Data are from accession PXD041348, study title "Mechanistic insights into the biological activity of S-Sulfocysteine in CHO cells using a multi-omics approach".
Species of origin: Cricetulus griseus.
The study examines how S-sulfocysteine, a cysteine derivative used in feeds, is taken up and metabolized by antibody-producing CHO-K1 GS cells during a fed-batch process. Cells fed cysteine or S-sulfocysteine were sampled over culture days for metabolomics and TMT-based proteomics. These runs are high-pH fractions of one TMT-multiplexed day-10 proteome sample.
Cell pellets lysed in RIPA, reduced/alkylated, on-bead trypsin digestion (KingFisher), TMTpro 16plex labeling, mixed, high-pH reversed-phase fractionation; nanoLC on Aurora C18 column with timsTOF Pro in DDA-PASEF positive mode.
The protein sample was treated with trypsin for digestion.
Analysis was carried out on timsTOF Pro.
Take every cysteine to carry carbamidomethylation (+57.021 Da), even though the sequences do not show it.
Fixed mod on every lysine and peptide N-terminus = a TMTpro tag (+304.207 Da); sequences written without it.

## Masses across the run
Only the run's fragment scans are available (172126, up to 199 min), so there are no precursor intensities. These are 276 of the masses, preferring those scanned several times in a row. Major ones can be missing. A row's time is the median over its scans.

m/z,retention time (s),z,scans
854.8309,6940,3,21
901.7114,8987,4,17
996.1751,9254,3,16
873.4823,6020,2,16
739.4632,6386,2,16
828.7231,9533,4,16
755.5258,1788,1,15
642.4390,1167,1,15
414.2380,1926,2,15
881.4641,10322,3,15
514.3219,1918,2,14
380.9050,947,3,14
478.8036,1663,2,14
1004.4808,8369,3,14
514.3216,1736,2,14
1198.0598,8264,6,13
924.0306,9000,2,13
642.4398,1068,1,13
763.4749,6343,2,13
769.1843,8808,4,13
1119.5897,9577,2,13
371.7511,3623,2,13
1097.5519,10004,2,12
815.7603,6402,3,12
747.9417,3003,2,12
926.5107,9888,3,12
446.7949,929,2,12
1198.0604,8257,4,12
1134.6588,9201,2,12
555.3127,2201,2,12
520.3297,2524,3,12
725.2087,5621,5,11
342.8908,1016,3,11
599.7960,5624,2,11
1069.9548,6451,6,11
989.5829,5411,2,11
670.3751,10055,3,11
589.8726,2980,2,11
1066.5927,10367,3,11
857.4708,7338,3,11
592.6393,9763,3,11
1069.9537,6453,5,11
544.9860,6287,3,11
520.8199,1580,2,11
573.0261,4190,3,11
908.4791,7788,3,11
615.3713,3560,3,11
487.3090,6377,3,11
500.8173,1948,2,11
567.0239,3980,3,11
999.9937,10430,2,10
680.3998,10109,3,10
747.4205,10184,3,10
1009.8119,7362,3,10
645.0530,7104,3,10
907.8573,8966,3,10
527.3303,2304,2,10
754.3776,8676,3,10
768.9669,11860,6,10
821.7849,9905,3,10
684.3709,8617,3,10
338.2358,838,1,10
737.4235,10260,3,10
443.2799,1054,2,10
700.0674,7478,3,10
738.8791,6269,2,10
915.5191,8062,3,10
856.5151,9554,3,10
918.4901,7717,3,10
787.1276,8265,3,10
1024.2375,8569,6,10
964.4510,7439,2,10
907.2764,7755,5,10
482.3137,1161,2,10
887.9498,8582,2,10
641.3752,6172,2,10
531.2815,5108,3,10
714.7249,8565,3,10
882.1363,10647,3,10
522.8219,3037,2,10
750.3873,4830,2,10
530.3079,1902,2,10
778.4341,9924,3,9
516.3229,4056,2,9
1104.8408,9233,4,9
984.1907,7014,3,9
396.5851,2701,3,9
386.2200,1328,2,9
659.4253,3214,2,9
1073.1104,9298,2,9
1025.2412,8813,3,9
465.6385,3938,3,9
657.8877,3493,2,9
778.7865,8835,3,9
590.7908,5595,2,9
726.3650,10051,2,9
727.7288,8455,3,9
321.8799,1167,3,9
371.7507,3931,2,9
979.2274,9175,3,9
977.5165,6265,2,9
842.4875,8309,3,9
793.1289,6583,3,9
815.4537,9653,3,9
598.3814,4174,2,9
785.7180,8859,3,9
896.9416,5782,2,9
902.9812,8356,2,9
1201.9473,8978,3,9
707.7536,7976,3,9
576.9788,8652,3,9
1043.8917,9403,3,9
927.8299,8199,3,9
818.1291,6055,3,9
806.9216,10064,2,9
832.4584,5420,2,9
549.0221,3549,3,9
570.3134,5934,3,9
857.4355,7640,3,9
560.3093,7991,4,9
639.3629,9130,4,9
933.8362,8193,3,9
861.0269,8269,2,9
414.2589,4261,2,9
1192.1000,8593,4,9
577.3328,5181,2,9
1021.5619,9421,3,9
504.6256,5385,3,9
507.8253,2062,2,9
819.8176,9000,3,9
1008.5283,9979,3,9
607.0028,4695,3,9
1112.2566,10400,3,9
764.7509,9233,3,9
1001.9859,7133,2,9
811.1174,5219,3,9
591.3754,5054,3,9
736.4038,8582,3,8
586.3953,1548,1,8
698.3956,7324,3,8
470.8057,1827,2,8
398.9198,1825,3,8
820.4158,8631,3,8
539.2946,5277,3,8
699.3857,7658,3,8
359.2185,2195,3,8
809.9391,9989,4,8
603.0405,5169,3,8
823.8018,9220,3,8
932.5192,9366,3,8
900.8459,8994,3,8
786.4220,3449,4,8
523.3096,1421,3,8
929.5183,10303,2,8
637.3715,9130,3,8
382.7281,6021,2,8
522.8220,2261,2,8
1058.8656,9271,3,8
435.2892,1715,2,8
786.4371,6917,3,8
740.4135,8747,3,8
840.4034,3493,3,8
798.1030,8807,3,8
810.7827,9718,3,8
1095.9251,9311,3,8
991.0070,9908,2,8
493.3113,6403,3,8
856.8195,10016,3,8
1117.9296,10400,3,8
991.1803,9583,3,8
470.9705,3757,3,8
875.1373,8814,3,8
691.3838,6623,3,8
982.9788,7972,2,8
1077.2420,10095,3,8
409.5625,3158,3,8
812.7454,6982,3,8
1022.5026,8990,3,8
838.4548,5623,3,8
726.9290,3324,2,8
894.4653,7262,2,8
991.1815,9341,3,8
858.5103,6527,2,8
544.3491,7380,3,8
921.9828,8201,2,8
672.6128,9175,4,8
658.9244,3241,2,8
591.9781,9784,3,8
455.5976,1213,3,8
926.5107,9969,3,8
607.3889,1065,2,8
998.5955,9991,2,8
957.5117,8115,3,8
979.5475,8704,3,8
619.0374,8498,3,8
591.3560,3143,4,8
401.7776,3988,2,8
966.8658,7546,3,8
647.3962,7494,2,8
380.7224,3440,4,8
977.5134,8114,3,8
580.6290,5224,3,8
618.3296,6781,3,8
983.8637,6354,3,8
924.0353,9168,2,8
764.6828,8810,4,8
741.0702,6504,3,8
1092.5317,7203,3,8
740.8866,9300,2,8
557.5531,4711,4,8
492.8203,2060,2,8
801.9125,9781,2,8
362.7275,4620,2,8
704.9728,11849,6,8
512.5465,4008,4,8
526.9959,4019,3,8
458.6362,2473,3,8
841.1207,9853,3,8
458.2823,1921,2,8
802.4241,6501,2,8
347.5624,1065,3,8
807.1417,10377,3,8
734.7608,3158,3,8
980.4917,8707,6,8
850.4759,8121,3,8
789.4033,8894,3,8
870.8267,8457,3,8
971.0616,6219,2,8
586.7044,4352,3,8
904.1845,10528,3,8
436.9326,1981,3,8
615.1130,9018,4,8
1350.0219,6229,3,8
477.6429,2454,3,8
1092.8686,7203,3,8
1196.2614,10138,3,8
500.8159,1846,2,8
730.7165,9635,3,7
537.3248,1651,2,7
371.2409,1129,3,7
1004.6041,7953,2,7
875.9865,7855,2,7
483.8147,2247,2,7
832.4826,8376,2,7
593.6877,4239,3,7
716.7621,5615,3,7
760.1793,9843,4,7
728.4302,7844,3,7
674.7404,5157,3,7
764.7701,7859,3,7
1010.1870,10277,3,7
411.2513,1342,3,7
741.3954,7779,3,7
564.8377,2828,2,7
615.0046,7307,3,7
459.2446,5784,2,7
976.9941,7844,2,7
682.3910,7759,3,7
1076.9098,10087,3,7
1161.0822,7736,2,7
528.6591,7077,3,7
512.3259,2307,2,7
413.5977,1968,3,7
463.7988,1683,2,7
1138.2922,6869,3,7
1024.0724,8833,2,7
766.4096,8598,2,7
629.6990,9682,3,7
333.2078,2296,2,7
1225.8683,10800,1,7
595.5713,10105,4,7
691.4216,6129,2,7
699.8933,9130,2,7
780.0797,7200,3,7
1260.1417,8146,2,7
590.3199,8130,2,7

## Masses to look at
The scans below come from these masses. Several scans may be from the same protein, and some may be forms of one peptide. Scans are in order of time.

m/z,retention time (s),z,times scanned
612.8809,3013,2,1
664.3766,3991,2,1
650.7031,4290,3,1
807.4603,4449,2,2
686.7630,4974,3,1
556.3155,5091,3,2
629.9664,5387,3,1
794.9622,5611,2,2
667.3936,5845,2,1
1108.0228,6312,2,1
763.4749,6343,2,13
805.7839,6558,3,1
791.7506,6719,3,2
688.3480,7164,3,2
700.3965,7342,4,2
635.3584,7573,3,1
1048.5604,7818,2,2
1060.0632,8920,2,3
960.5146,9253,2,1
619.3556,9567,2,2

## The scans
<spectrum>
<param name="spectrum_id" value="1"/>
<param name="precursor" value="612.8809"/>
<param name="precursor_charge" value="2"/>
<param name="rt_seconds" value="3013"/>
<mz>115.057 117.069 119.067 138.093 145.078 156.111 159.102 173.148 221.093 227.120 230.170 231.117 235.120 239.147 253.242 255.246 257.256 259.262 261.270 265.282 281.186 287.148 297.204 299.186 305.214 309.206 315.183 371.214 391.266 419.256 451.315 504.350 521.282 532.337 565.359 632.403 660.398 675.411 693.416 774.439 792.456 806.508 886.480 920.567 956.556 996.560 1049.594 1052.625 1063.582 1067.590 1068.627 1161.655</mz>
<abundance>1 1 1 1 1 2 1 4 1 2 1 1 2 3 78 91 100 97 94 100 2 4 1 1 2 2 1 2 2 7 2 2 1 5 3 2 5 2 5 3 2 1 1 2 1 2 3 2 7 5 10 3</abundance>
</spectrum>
Top candidate: no confident match

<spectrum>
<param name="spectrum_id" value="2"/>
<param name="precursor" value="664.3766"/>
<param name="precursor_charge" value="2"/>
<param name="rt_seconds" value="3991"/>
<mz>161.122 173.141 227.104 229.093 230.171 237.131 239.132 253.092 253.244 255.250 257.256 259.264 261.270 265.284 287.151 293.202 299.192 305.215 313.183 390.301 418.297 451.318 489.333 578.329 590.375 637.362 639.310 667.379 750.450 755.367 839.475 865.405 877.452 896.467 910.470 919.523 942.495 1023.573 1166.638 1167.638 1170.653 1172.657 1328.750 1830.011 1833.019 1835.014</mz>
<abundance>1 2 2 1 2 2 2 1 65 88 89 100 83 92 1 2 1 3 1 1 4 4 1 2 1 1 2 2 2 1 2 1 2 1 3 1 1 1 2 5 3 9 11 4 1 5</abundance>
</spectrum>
Top candidate: unassigned

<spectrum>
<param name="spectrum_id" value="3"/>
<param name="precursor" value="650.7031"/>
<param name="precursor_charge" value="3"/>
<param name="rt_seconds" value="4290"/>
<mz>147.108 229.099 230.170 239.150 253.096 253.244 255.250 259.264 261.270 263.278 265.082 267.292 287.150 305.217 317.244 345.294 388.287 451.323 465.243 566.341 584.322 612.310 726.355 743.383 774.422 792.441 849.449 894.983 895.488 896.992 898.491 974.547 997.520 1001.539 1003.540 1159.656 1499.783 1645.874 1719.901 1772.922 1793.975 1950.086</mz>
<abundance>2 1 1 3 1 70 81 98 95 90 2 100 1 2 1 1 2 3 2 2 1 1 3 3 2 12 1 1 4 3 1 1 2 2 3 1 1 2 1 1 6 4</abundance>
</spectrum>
Top candidate: CFNKPEDK - 0.90
Marked peaks: 792.441 y4, 1950.086 precursor, 726.355 b3, 451.323 y1, 465.243 b1, 774.422 y4-H2O, 566.341 y2, 612.310 b2, 1499.783 b7, 584.322 a2

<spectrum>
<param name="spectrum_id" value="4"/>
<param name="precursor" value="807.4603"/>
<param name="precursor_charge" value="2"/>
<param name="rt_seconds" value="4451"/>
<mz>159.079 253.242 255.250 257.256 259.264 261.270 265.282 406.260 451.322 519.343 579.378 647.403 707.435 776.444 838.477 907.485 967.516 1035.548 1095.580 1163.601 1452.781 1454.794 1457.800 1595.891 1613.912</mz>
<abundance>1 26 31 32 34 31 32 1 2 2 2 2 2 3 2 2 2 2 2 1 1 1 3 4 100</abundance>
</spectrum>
Top candidate: TIQEMQQK - 0.90
Marked peaks: 1613.912 precursor, 776.444 b4, 907.485 b5, 1095.580 y6, 647.403 b3, 1035.548 b6, 451.322 y1, 838.477 y4, 579.378 y2, 519.343 b2, 707.435 y3, 967.516 y5, 406.260 b1, 1163.601 b7

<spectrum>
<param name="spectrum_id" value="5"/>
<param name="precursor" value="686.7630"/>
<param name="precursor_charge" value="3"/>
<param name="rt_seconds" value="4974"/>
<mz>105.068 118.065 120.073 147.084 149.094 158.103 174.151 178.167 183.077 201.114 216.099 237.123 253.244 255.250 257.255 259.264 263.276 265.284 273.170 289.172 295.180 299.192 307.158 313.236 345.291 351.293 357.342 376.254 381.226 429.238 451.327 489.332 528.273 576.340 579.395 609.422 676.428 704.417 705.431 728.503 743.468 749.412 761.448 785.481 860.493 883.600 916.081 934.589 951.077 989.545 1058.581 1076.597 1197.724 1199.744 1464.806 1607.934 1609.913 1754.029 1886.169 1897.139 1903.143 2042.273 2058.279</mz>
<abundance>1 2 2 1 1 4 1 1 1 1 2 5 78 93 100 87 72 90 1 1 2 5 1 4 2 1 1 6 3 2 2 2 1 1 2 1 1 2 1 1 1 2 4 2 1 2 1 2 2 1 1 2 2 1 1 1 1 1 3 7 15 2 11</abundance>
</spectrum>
Top candidate: AISQGVESVKK - 0.90
Marked peaks: 2058.279 precursor, 376.254 b1, 761.448 b5, 704.417 b4, 785.481 y9++, 451.327 y1, 1076.597 b8, 489.332 b2, 676.428 a4, 989.545 b7, 1058.581 b8-H2O, 1607.934 b10

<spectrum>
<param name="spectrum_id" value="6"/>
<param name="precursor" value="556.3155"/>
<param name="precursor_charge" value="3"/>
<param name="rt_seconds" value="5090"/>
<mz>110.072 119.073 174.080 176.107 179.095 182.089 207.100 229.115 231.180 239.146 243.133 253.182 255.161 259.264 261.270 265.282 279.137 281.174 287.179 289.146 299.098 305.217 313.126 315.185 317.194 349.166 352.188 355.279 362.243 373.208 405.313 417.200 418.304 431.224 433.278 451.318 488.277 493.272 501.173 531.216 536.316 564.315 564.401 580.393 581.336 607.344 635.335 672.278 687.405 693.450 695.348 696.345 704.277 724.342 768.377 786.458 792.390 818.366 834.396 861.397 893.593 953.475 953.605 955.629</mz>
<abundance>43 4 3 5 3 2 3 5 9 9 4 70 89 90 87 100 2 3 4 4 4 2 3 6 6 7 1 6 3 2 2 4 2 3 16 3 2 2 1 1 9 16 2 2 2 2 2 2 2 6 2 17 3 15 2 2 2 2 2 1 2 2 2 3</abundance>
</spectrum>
Top candidate: GAMCHLELK - 0.99
Marked peaks: 110.072 imm. H, 696.345 a4, 564.315 b3, 433.278 b2, 724.342 b4, 536.316 a3, 693.450 y3, 362.243 b1, 451.318 y1, 305.217 intact tag, 564.401 y2, 861.397 b5

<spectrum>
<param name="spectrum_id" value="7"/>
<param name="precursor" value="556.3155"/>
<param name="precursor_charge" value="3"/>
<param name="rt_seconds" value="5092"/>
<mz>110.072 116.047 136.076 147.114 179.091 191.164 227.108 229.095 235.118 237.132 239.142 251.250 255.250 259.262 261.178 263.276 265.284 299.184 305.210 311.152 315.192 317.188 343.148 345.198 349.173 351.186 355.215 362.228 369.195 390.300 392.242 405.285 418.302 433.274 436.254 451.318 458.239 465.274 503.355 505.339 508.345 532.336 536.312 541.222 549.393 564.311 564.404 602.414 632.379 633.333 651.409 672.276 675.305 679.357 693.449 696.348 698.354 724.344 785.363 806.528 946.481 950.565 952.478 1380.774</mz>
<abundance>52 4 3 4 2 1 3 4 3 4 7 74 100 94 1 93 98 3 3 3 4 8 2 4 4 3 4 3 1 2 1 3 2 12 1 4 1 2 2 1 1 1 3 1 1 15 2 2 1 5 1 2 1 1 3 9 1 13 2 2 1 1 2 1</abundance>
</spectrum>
Same precursor as scan 6 and at about the same time. Shared peaks include that scan's b2, b3, b4, y1, y2 and y3.
Top candidate: GAMCHLELK - 0.99
Marked peaks: 110.072 imm. H, 564.311 b3, 724.344 b4, 433.274 b2, 696.348 a4, 451.318 y1, 536.312 a3, 405.285 a2, 693.449 y3, 806.528 y4, 564.404 y2

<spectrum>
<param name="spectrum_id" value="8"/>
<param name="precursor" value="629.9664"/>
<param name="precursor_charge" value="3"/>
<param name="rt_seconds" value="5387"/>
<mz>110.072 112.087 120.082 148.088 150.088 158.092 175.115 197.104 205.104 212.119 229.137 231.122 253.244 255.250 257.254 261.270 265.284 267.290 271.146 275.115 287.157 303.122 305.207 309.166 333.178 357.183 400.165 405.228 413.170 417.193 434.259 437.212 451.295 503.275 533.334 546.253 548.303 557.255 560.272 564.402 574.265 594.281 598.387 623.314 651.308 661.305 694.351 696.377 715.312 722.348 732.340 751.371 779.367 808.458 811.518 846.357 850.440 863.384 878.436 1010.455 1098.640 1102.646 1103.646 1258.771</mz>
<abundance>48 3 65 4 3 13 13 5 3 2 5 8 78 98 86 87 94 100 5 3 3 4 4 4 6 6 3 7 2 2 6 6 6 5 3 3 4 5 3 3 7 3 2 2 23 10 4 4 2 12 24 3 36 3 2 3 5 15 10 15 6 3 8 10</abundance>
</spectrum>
Top candidate: ECGAGVFMASHFDR - 0.99
Marked peaks: 120.082 imm. F, 110.072 imm. H, 779.367 b5, 732.340 y6, 651.308 b3, 863.384 y7, 1010.455 y8, 158.092 y1-NH3, 722.348 b4, 878.436 b6, 661.305 y5, 574.265 y4, 434.259 b1, 437.212 y3, 850.440 a6, 557.255 y4-NH3, 694.351 a4, 594.281 b2, 751.371 a5, 112.087 imm. R-NH3, 846.357 y7-NH3, 546.253 y9-H2O++, 623.314 a3, 715.312 y6-NH3

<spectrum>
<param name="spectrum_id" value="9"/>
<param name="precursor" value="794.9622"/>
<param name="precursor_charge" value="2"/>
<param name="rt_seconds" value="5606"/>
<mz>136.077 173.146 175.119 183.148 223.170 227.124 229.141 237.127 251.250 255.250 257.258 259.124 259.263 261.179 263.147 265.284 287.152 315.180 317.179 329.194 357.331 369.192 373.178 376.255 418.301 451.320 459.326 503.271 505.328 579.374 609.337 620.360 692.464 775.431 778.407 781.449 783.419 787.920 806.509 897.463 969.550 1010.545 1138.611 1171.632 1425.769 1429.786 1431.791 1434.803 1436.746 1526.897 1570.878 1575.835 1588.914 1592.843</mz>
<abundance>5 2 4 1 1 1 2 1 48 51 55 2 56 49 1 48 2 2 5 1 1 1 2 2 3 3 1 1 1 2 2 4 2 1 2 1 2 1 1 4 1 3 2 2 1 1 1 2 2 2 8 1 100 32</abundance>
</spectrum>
Top candidate: LSDYNIQK - 0.85
Marked peaks: 1588.914 precursor, 136.077 imm. Y, 620.360 b3, 897.463 b5, 418.301 b1, 1010.545 b6, 451.320 y1, 579.374 y2, 692.464 y3, 1171.632 y7, 783.419 b4, 1138.611 b7, 969.550 y5, 806.509 y4, 505.328 b2

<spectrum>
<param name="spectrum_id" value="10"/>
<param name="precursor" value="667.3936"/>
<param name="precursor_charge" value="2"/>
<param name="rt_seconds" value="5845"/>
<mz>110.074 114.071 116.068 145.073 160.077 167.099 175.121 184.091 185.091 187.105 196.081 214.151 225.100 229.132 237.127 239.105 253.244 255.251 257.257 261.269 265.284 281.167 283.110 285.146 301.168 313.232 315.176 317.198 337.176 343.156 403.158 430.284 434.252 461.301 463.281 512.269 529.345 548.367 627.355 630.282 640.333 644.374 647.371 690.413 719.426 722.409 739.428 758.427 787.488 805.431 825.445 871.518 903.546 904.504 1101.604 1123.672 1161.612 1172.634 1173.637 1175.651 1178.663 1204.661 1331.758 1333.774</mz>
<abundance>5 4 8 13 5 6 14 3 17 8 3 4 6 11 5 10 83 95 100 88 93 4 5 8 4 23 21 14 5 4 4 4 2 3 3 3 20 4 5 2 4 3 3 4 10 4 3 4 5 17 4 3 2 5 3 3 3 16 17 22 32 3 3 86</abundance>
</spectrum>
Top candidate: SALNDVLAAR - 0.90
Marked peaks: 1333.774 precursor, 529.345 y5, 805.431 b5, 175.121 y1, 317.198 y3, 229.132 y2-NH3, 627.355 y6-NH3, 904.504 b6, 548.367 a3, 758.427 y7, 430.284 y4, 690.413 b4, 463.281 b2, 644.374 y6

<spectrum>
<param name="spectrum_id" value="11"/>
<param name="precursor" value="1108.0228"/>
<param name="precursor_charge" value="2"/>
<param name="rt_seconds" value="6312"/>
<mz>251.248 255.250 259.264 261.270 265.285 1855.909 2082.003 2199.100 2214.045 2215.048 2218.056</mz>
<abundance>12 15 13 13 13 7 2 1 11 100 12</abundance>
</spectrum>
Top candidate: CCLTYCFNKPED - 0.60
Marked peaks: 2215.048 precursor, 1855.909 b9, 2082.003 b11

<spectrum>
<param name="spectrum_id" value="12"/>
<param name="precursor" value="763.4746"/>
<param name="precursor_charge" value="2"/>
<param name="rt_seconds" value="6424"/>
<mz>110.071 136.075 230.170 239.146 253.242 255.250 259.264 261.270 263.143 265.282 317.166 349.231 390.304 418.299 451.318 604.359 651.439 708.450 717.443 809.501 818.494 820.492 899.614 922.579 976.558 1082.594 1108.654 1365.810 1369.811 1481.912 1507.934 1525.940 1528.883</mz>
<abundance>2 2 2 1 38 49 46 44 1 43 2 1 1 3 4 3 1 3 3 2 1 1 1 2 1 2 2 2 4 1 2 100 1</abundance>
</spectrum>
Top candidate: LGELTGTVK - 0.90
Marked peaks: 1525.940 precursor, 451.318 y1, 708.450 y4, 418.299 b1, 604.359 b3, 717.443 b4, 1108.654 y8, 809.501 y5, 922.579 y6, 976.558 b7, 818.494 b5, 390.304 a1, 651.439 y3

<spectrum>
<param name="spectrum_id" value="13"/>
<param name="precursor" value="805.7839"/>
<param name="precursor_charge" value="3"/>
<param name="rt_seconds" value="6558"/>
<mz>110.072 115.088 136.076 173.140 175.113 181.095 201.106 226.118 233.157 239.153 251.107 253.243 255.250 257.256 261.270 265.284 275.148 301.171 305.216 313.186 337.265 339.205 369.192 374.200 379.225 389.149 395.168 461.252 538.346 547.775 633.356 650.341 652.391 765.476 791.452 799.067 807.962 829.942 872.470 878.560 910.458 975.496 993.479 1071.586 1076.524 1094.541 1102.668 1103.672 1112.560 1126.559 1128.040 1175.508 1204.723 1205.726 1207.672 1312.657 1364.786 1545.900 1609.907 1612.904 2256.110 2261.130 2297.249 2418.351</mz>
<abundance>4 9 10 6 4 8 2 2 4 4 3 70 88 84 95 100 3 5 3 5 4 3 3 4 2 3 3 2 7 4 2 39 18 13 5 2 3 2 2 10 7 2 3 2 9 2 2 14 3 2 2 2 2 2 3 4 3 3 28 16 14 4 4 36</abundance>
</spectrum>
Top candidate: SGSNPYTTVTPQIINSK - 0.99
Marked peaks: 650.341 b4, 652.391 y3, 1103.672 y7, 765.476 y4, 878.560 y5, 136.076 imm. Y, 538.346 y2, 910.458 b6, 1312.657 b10, 993.479 b7-H2O, 305.216 intact tag, 1112.560 b8, 1205.726 y8 isotope, 1094.541 b8-H2O, 1204.723 y8

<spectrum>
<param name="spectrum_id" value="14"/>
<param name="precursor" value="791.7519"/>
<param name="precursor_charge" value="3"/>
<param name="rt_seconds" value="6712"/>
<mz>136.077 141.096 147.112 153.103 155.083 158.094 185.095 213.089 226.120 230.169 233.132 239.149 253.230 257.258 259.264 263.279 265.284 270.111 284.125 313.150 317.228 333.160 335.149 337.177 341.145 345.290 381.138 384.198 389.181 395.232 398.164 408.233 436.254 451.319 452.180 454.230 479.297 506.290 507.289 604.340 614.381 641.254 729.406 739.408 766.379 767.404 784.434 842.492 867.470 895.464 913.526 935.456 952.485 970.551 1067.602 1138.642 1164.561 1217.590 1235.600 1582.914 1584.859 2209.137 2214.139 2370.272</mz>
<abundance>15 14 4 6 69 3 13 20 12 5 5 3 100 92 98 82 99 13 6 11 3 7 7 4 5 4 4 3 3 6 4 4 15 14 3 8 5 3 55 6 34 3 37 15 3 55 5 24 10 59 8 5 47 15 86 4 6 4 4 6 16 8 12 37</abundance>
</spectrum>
Top candidate: MAPYQGPDAAPGALDYK - 0.99
Marked peaks: 1067.602 y7, 895.464 b5, 507.289 b2, 767.404 b4, 952.485 b6, 729.406 y3, 614.381 y2, 842.492 y4, 739.408 a4, 436.254 b1, 970.551 y6, 136.077 imm. Y, 451.319 y1, 226.120 internal-APG, 867.470 a5, 454.230 internal-PGALD, 913.526 y5, 1164.561 b8, 284.125 internal-PDA, 604.340 b3, 479.297 a2, 935.456 b6-NH3, 341.145 internal-GPDA, 1235.600 b9, 1138.642 y8, 398.164 internal-QGPD, 1217.590 b9-H2O, 389.181 internal-PYQ

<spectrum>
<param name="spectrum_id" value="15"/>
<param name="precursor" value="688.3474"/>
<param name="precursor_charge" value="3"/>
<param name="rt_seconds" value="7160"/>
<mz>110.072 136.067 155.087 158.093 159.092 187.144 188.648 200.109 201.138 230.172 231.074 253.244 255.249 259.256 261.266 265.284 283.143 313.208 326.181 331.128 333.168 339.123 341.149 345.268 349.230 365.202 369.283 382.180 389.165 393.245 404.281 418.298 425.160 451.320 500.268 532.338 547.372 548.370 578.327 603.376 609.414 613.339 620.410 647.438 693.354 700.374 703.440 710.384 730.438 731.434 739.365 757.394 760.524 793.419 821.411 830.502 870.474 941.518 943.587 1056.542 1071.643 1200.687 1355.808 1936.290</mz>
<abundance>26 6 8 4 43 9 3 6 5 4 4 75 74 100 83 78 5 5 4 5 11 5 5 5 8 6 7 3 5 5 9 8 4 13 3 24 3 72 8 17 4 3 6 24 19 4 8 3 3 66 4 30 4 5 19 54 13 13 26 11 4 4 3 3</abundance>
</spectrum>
Top candidate: ICDQWDALGSLTHSR - 0.99
Marked peaks: 159.092 imm. W, 757.394 y7, 110.072 imm. H, 821.411 b4, 693.354 b3, 941.518 y9, 870.474 y8, 1056.542 y10, 578.327 b2, 418.298 b1, 200.109 y3++, 793.419 a4, 700.374 y6, 158.093 y1-NH3, 382.180 y3-NH3, 613.339 y5

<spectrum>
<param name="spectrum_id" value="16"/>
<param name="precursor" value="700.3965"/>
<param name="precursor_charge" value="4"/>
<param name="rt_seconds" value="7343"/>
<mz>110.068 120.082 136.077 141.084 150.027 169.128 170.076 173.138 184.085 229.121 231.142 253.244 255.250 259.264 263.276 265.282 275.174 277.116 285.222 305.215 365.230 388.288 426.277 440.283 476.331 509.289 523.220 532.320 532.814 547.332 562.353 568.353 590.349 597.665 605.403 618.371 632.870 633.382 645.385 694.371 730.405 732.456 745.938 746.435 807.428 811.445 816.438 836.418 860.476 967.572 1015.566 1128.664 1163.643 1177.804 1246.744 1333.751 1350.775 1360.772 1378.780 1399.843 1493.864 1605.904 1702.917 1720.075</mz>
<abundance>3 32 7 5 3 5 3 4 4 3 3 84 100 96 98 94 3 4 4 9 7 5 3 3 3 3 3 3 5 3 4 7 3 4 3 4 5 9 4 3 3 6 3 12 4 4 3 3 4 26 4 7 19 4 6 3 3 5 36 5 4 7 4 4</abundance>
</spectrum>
Top candidate: KDDPVTNLNNAFEVAE[-18.0106]K - 0.90
Marked peaks: 1378.780 b7, 120.082 imm. F, 967.572 b3, 746.435 b8++, 633.382 y3, 305.215 intact tag, 1605.904 b9, 732.456 y4, 1360.772 b7-H2O, 532.814 b4++, 632.870 b6++, 1702.917 b10-NH3, 562.353 y2, 860.476 b10++

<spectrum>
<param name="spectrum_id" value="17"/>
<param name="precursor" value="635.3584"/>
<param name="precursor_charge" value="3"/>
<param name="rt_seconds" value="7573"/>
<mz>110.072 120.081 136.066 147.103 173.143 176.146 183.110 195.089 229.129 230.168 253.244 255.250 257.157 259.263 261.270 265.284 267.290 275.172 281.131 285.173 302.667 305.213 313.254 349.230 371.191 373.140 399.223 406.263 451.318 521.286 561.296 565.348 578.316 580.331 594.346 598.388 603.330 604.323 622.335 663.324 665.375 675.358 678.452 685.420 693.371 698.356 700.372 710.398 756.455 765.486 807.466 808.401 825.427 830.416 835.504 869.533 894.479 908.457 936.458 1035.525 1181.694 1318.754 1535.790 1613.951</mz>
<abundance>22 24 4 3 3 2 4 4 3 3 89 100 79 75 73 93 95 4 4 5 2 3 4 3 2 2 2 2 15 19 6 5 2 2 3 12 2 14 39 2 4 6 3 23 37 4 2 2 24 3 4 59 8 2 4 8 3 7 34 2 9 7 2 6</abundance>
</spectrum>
Top candidate: TDTADQVIASFK - 0.99
Marked peaks: 808.401 b5, 622.335 b3, 693.371 b4, 936.458 b6, 120.081 imm. F, 756.455 y4, 685.420 y3, 521.286 b2, 451.318 y1, 604.323 b3-H2O, 598.388 y2, 869.533 y5, 908.457 a6, 675.358 b4-H2O, 665.375 a4, 305.213 intact tag, 594.346 a3, 1035.525 b7, 406.263 b1

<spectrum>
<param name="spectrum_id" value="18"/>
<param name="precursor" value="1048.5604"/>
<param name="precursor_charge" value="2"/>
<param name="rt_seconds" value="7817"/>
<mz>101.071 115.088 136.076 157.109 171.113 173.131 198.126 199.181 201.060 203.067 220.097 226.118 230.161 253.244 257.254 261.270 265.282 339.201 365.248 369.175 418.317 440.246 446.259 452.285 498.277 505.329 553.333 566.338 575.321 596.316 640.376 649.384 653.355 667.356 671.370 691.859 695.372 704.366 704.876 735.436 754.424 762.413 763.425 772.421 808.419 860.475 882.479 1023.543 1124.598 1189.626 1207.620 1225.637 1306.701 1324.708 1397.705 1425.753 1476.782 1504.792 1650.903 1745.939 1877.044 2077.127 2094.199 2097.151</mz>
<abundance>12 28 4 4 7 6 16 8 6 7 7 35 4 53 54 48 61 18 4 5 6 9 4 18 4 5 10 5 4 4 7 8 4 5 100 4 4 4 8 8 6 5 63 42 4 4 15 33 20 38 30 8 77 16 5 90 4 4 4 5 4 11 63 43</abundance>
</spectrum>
Top candidate: LSGSNPYTTVTPQIINS - 0.99
Marked peaks: 671.370 y6, 1425.753 b11, 1306.701 b10-H2O, 763.425 b5, 772.421 y7, 226.118 internal-PQ, 1023.543 b7, 1207.620 b9-H2O, 1124.598 b8, 339.201 internal-PQI, 452.285 internal-PQII, 1324.708 b10, 101.071 imm. Q, 735.436 a5, 1225.637 b9, 649.384 b4, 203.067 y2-NH3, 220.097 y2, 1745.939 b14-H2O, 505.329 b2, 1504.792 b12-H2O, 446.259 y4, 136.076 imm. Y, 860.475 b6, 1877.044 b15, 653.355 y6-H2O

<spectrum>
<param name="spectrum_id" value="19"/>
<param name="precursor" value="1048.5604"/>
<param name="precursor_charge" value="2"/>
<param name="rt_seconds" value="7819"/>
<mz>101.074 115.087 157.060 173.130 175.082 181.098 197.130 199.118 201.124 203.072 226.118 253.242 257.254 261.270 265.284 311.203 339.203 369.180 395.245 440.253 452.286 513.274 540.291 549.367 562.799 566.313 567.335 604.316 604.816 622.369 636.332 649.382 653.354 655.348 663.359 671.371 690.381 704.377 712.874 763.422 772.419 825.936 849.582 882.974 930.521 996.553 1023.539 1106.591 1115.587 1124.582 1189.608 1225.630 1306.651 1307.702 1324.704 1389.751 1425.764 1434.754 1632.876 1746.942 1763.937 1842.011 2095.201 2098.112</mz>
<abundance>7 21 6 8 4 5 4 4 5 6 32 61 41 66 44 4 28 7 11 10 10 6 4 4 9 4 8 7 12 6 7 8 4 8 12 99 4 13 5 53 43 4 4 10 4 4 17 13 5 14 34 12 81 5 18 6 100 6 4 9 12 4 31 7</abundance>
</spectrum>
Same precursor as scan 18 and at about the same time. The peaks in common include scan 18's b5, b7, b8, b9, b10, b11, y6 and y7.
Top candidate: LSGSNPYTTVTPQIINS - 0.98
Marked peaks: 1425.764 b11, 671.371 y6, 763.422 b5, 772.419 y7, 339.203 internal-PQI, 1324.704 b10, 1023.539 b7, 1124.582 b8, 1106.591 b8-H2O, 1763.937 b14, 1225.630 b9, 452.286 internal-PQII, 1746.942 b14-NH3, 649.382 b4, 1632.876 b13-H2O, 653.354 y6-H2O

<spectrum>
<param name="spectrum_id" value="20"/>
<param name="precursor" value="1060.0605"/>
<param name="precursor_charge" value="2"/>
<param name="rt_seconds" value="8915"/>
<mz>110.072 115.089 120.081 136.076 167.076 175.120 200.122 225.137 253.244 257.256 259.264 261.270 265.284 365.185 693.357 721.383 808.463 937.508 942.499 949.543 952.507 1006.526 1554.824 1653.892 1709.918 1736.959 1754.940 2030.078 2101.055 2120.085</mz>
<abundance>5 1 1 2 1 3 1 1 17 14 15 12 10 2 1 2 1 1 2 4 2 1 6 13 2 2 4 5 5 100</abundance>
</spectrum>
Top candidate: IMSVVDPNHSGLVTFQA - 0.85
Marked peaks: 1653.892 b13, 1554.824 b12, 2030.078 b16, 110.072 imm. H, 949.543 b6, 1754.940 b14, 942.499 b15-H2O++, 1736.959 b14-H2O, 721.383 b11++, 365.185 y3, 120.081 imm. F, 1006.526 b16-H2O++

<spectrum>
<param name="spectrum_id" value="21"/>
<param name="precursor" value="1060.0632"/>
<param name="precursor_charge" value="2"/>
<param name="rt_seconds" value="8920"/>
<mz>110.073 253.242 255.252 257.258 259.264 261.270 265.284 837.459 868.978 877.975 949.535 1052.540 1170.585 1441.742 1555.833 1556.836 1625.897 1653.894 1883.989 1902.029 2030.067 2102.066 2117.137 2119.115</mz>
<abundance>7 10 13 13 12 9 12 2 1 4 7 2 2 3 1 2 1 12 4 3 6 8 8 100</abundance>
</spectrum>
The same precursor as scan 20 and at about the same time. Recurring here: scan 20's b6, b13 and b16.
Top candidate: IMSVVDPNHSGLVTFQA - 0.90
Marked peaks: 2119.115 precursor, 1653.894 b13, 110.073 imm. H, 949.535 b6, 2030.067 b16, 1883.989 b15-H2O, 877.975 b14++, 1441.742 b11, 1170.585 y11, 1625.897 a13

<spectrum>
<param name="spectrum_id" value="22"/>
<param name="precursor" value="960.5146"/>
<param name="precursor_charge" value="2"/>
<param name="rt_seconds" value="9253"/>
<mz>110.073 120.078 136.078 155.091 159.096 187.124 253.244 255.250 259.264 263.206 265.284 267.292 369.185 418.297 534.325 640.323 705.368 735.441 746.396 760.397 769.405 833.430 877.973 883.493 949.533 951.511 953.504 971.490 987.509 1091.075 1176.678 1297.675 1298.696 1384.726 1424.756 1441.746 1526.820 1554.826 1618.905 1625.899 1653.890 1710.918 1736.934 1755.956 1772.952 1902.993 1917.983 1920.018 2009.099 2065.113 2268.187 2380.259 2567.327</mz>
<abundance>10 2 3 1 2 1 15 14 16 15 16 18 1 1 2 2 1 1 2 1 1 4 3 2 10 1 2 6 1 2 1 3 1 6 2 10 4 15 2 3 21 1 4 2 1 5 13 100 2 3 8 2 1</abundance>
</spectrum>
Against scan 20, the neutral mass is about 199.09 Da lighter. Recurring here: scan 20's b6, b12 and b13.
Top candidate: IMSVVDPNHSGLVTF - 0.99
Marked peaks: 1920.018 precursor, 1653.890 b13, 1554.826 b12, 1441.746 b11, 110.073 imm. H, 949.533 b6, 1384.726 b10, 971.490 y9, 1526.820 a12, 1736.934 b14-H2O, 877.973 b14++, 1625.899 a13, 1297.675 b9, 120.078 imm. F, 760.397 y7, 418.297 b1, 769.405 b12-NH3++, 951.511 precursor-H2O++, 735.441 b4

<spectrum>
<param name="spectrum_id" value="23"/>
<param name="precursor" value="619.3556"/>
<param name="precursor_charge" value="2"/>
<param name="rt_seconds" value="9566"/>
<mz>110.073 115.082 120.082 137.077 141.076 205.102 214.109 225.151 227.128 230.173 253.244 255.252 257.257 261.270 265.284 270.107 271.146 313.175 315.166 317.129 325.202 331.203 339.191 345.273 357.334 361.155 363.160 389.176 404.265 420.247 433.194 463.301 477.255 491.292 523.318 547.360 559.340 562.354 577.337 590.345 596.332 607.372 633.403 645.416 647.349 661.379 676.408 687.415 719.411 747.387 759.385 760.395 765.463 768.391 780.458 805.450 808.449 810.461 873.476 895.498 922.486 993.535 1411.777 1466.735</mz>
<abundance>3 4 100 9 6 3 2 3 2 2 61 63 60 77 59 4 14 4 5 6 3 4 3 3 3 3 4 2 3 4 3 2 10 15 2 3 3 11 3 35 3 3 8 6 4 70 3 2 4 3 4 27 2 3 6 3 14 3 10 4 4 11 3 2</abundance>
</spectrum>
Top candidate: DGLAFNALI - 0.98
Marked peaks: 120.082 imm. F, 661.379 b4, 590.345 b3, 808.449 b5, 993.535 b7, 562.354 a3, 477.255 b2, 780.458 a5, 922.486 b6, 420.247 b1, 577.337 y5

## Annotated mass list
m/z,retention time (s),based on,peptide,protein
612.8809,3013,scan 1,unassigned,-
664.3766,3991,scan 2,unassigned,-
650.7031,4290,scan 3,CFNKPEDK,Rps27a
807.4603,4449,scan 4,TIQEMQQK,Actn4
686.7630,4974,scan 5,AISQGVESVKK,Mitochondrial import inner membrane translocase subunit TIM44 (A0A061I837)
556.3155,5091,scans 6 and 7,GAMCHLELK,Tetratricopeptide repeat protein 4 (G3GTL1)
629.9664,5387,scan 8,ECGAGVFMASHFDR,Rps27a
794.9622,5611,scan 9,LSDYNIQK,Rps27a
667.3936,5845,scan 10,SALNDVLAAR,Tetratricopeptide repeat protein 4 (G3GTL1)
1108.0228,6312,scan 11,CCLTYCFNKPED (uncertain),"Rps27a, if the peptide is right"
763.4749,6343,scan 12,LGELTGTVK,Mitochondrial import inner membrane translocase subunit TIM44 (A0A061I837)
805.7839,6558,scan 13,SGSNPYTTVTPQIINSK,Actn4
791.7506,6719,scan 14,MAPYQGPDAAPGALDYK,Actn4
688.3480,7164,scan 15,ICDQWDALGSLTHSR,Actn4
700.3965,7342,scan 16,KDDPVTNLNNAFEVAE[-18.0106]K,Actn4
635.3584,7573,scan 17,TDTADQVIASFK,Actn4
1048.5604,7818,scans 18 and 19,LSGSNPYTTVTPQIINS,Actn4
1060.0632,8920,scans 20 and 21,IMSVVDPNHSGLVTFQA,Actn4
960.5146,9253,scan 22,IMSVVDPNHSGLVTF,Actn4
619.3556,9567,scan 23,DGLAFNALI,Actn4

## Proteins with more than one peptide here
- Scans 3, 8 and 9: 3 peptides of Ubiquitin-ribosomal protein eS31 fusion protein (Rps27a, A0A9J7EV49). These scans cover residues 210-217, 279-292 and 303-310 of its 310 residues. Scan 11 may belong here too.
- Scans 4, 13, 14, 15, 16, 17, 18, 19, 20, 21, 22 and 23: 10 peptides of Alpha-actinin-4 isoform X2 (Actn4, A0A9J7JZJ7). These scans cover residues 194-202, 217-233, 324-331, 498-512, 605-622, 814-830, 842-853 and 883-899 of its 911 residues.
- Scans 5 and 12: 2 peptides of Mitochondrial import inner membrane translocase subunit TIM44 (H671_4g12113, A0A061I837). These scans cover residues 129-137 and 196-206 of its 470 residues.
- Scans 6, 7 and 10: 2 peptides of Tetratricopeptide repeat protein 4 (I79_000996, G3GTL1). These scans cover residues 135-144 and 157-165 of its 406 residues.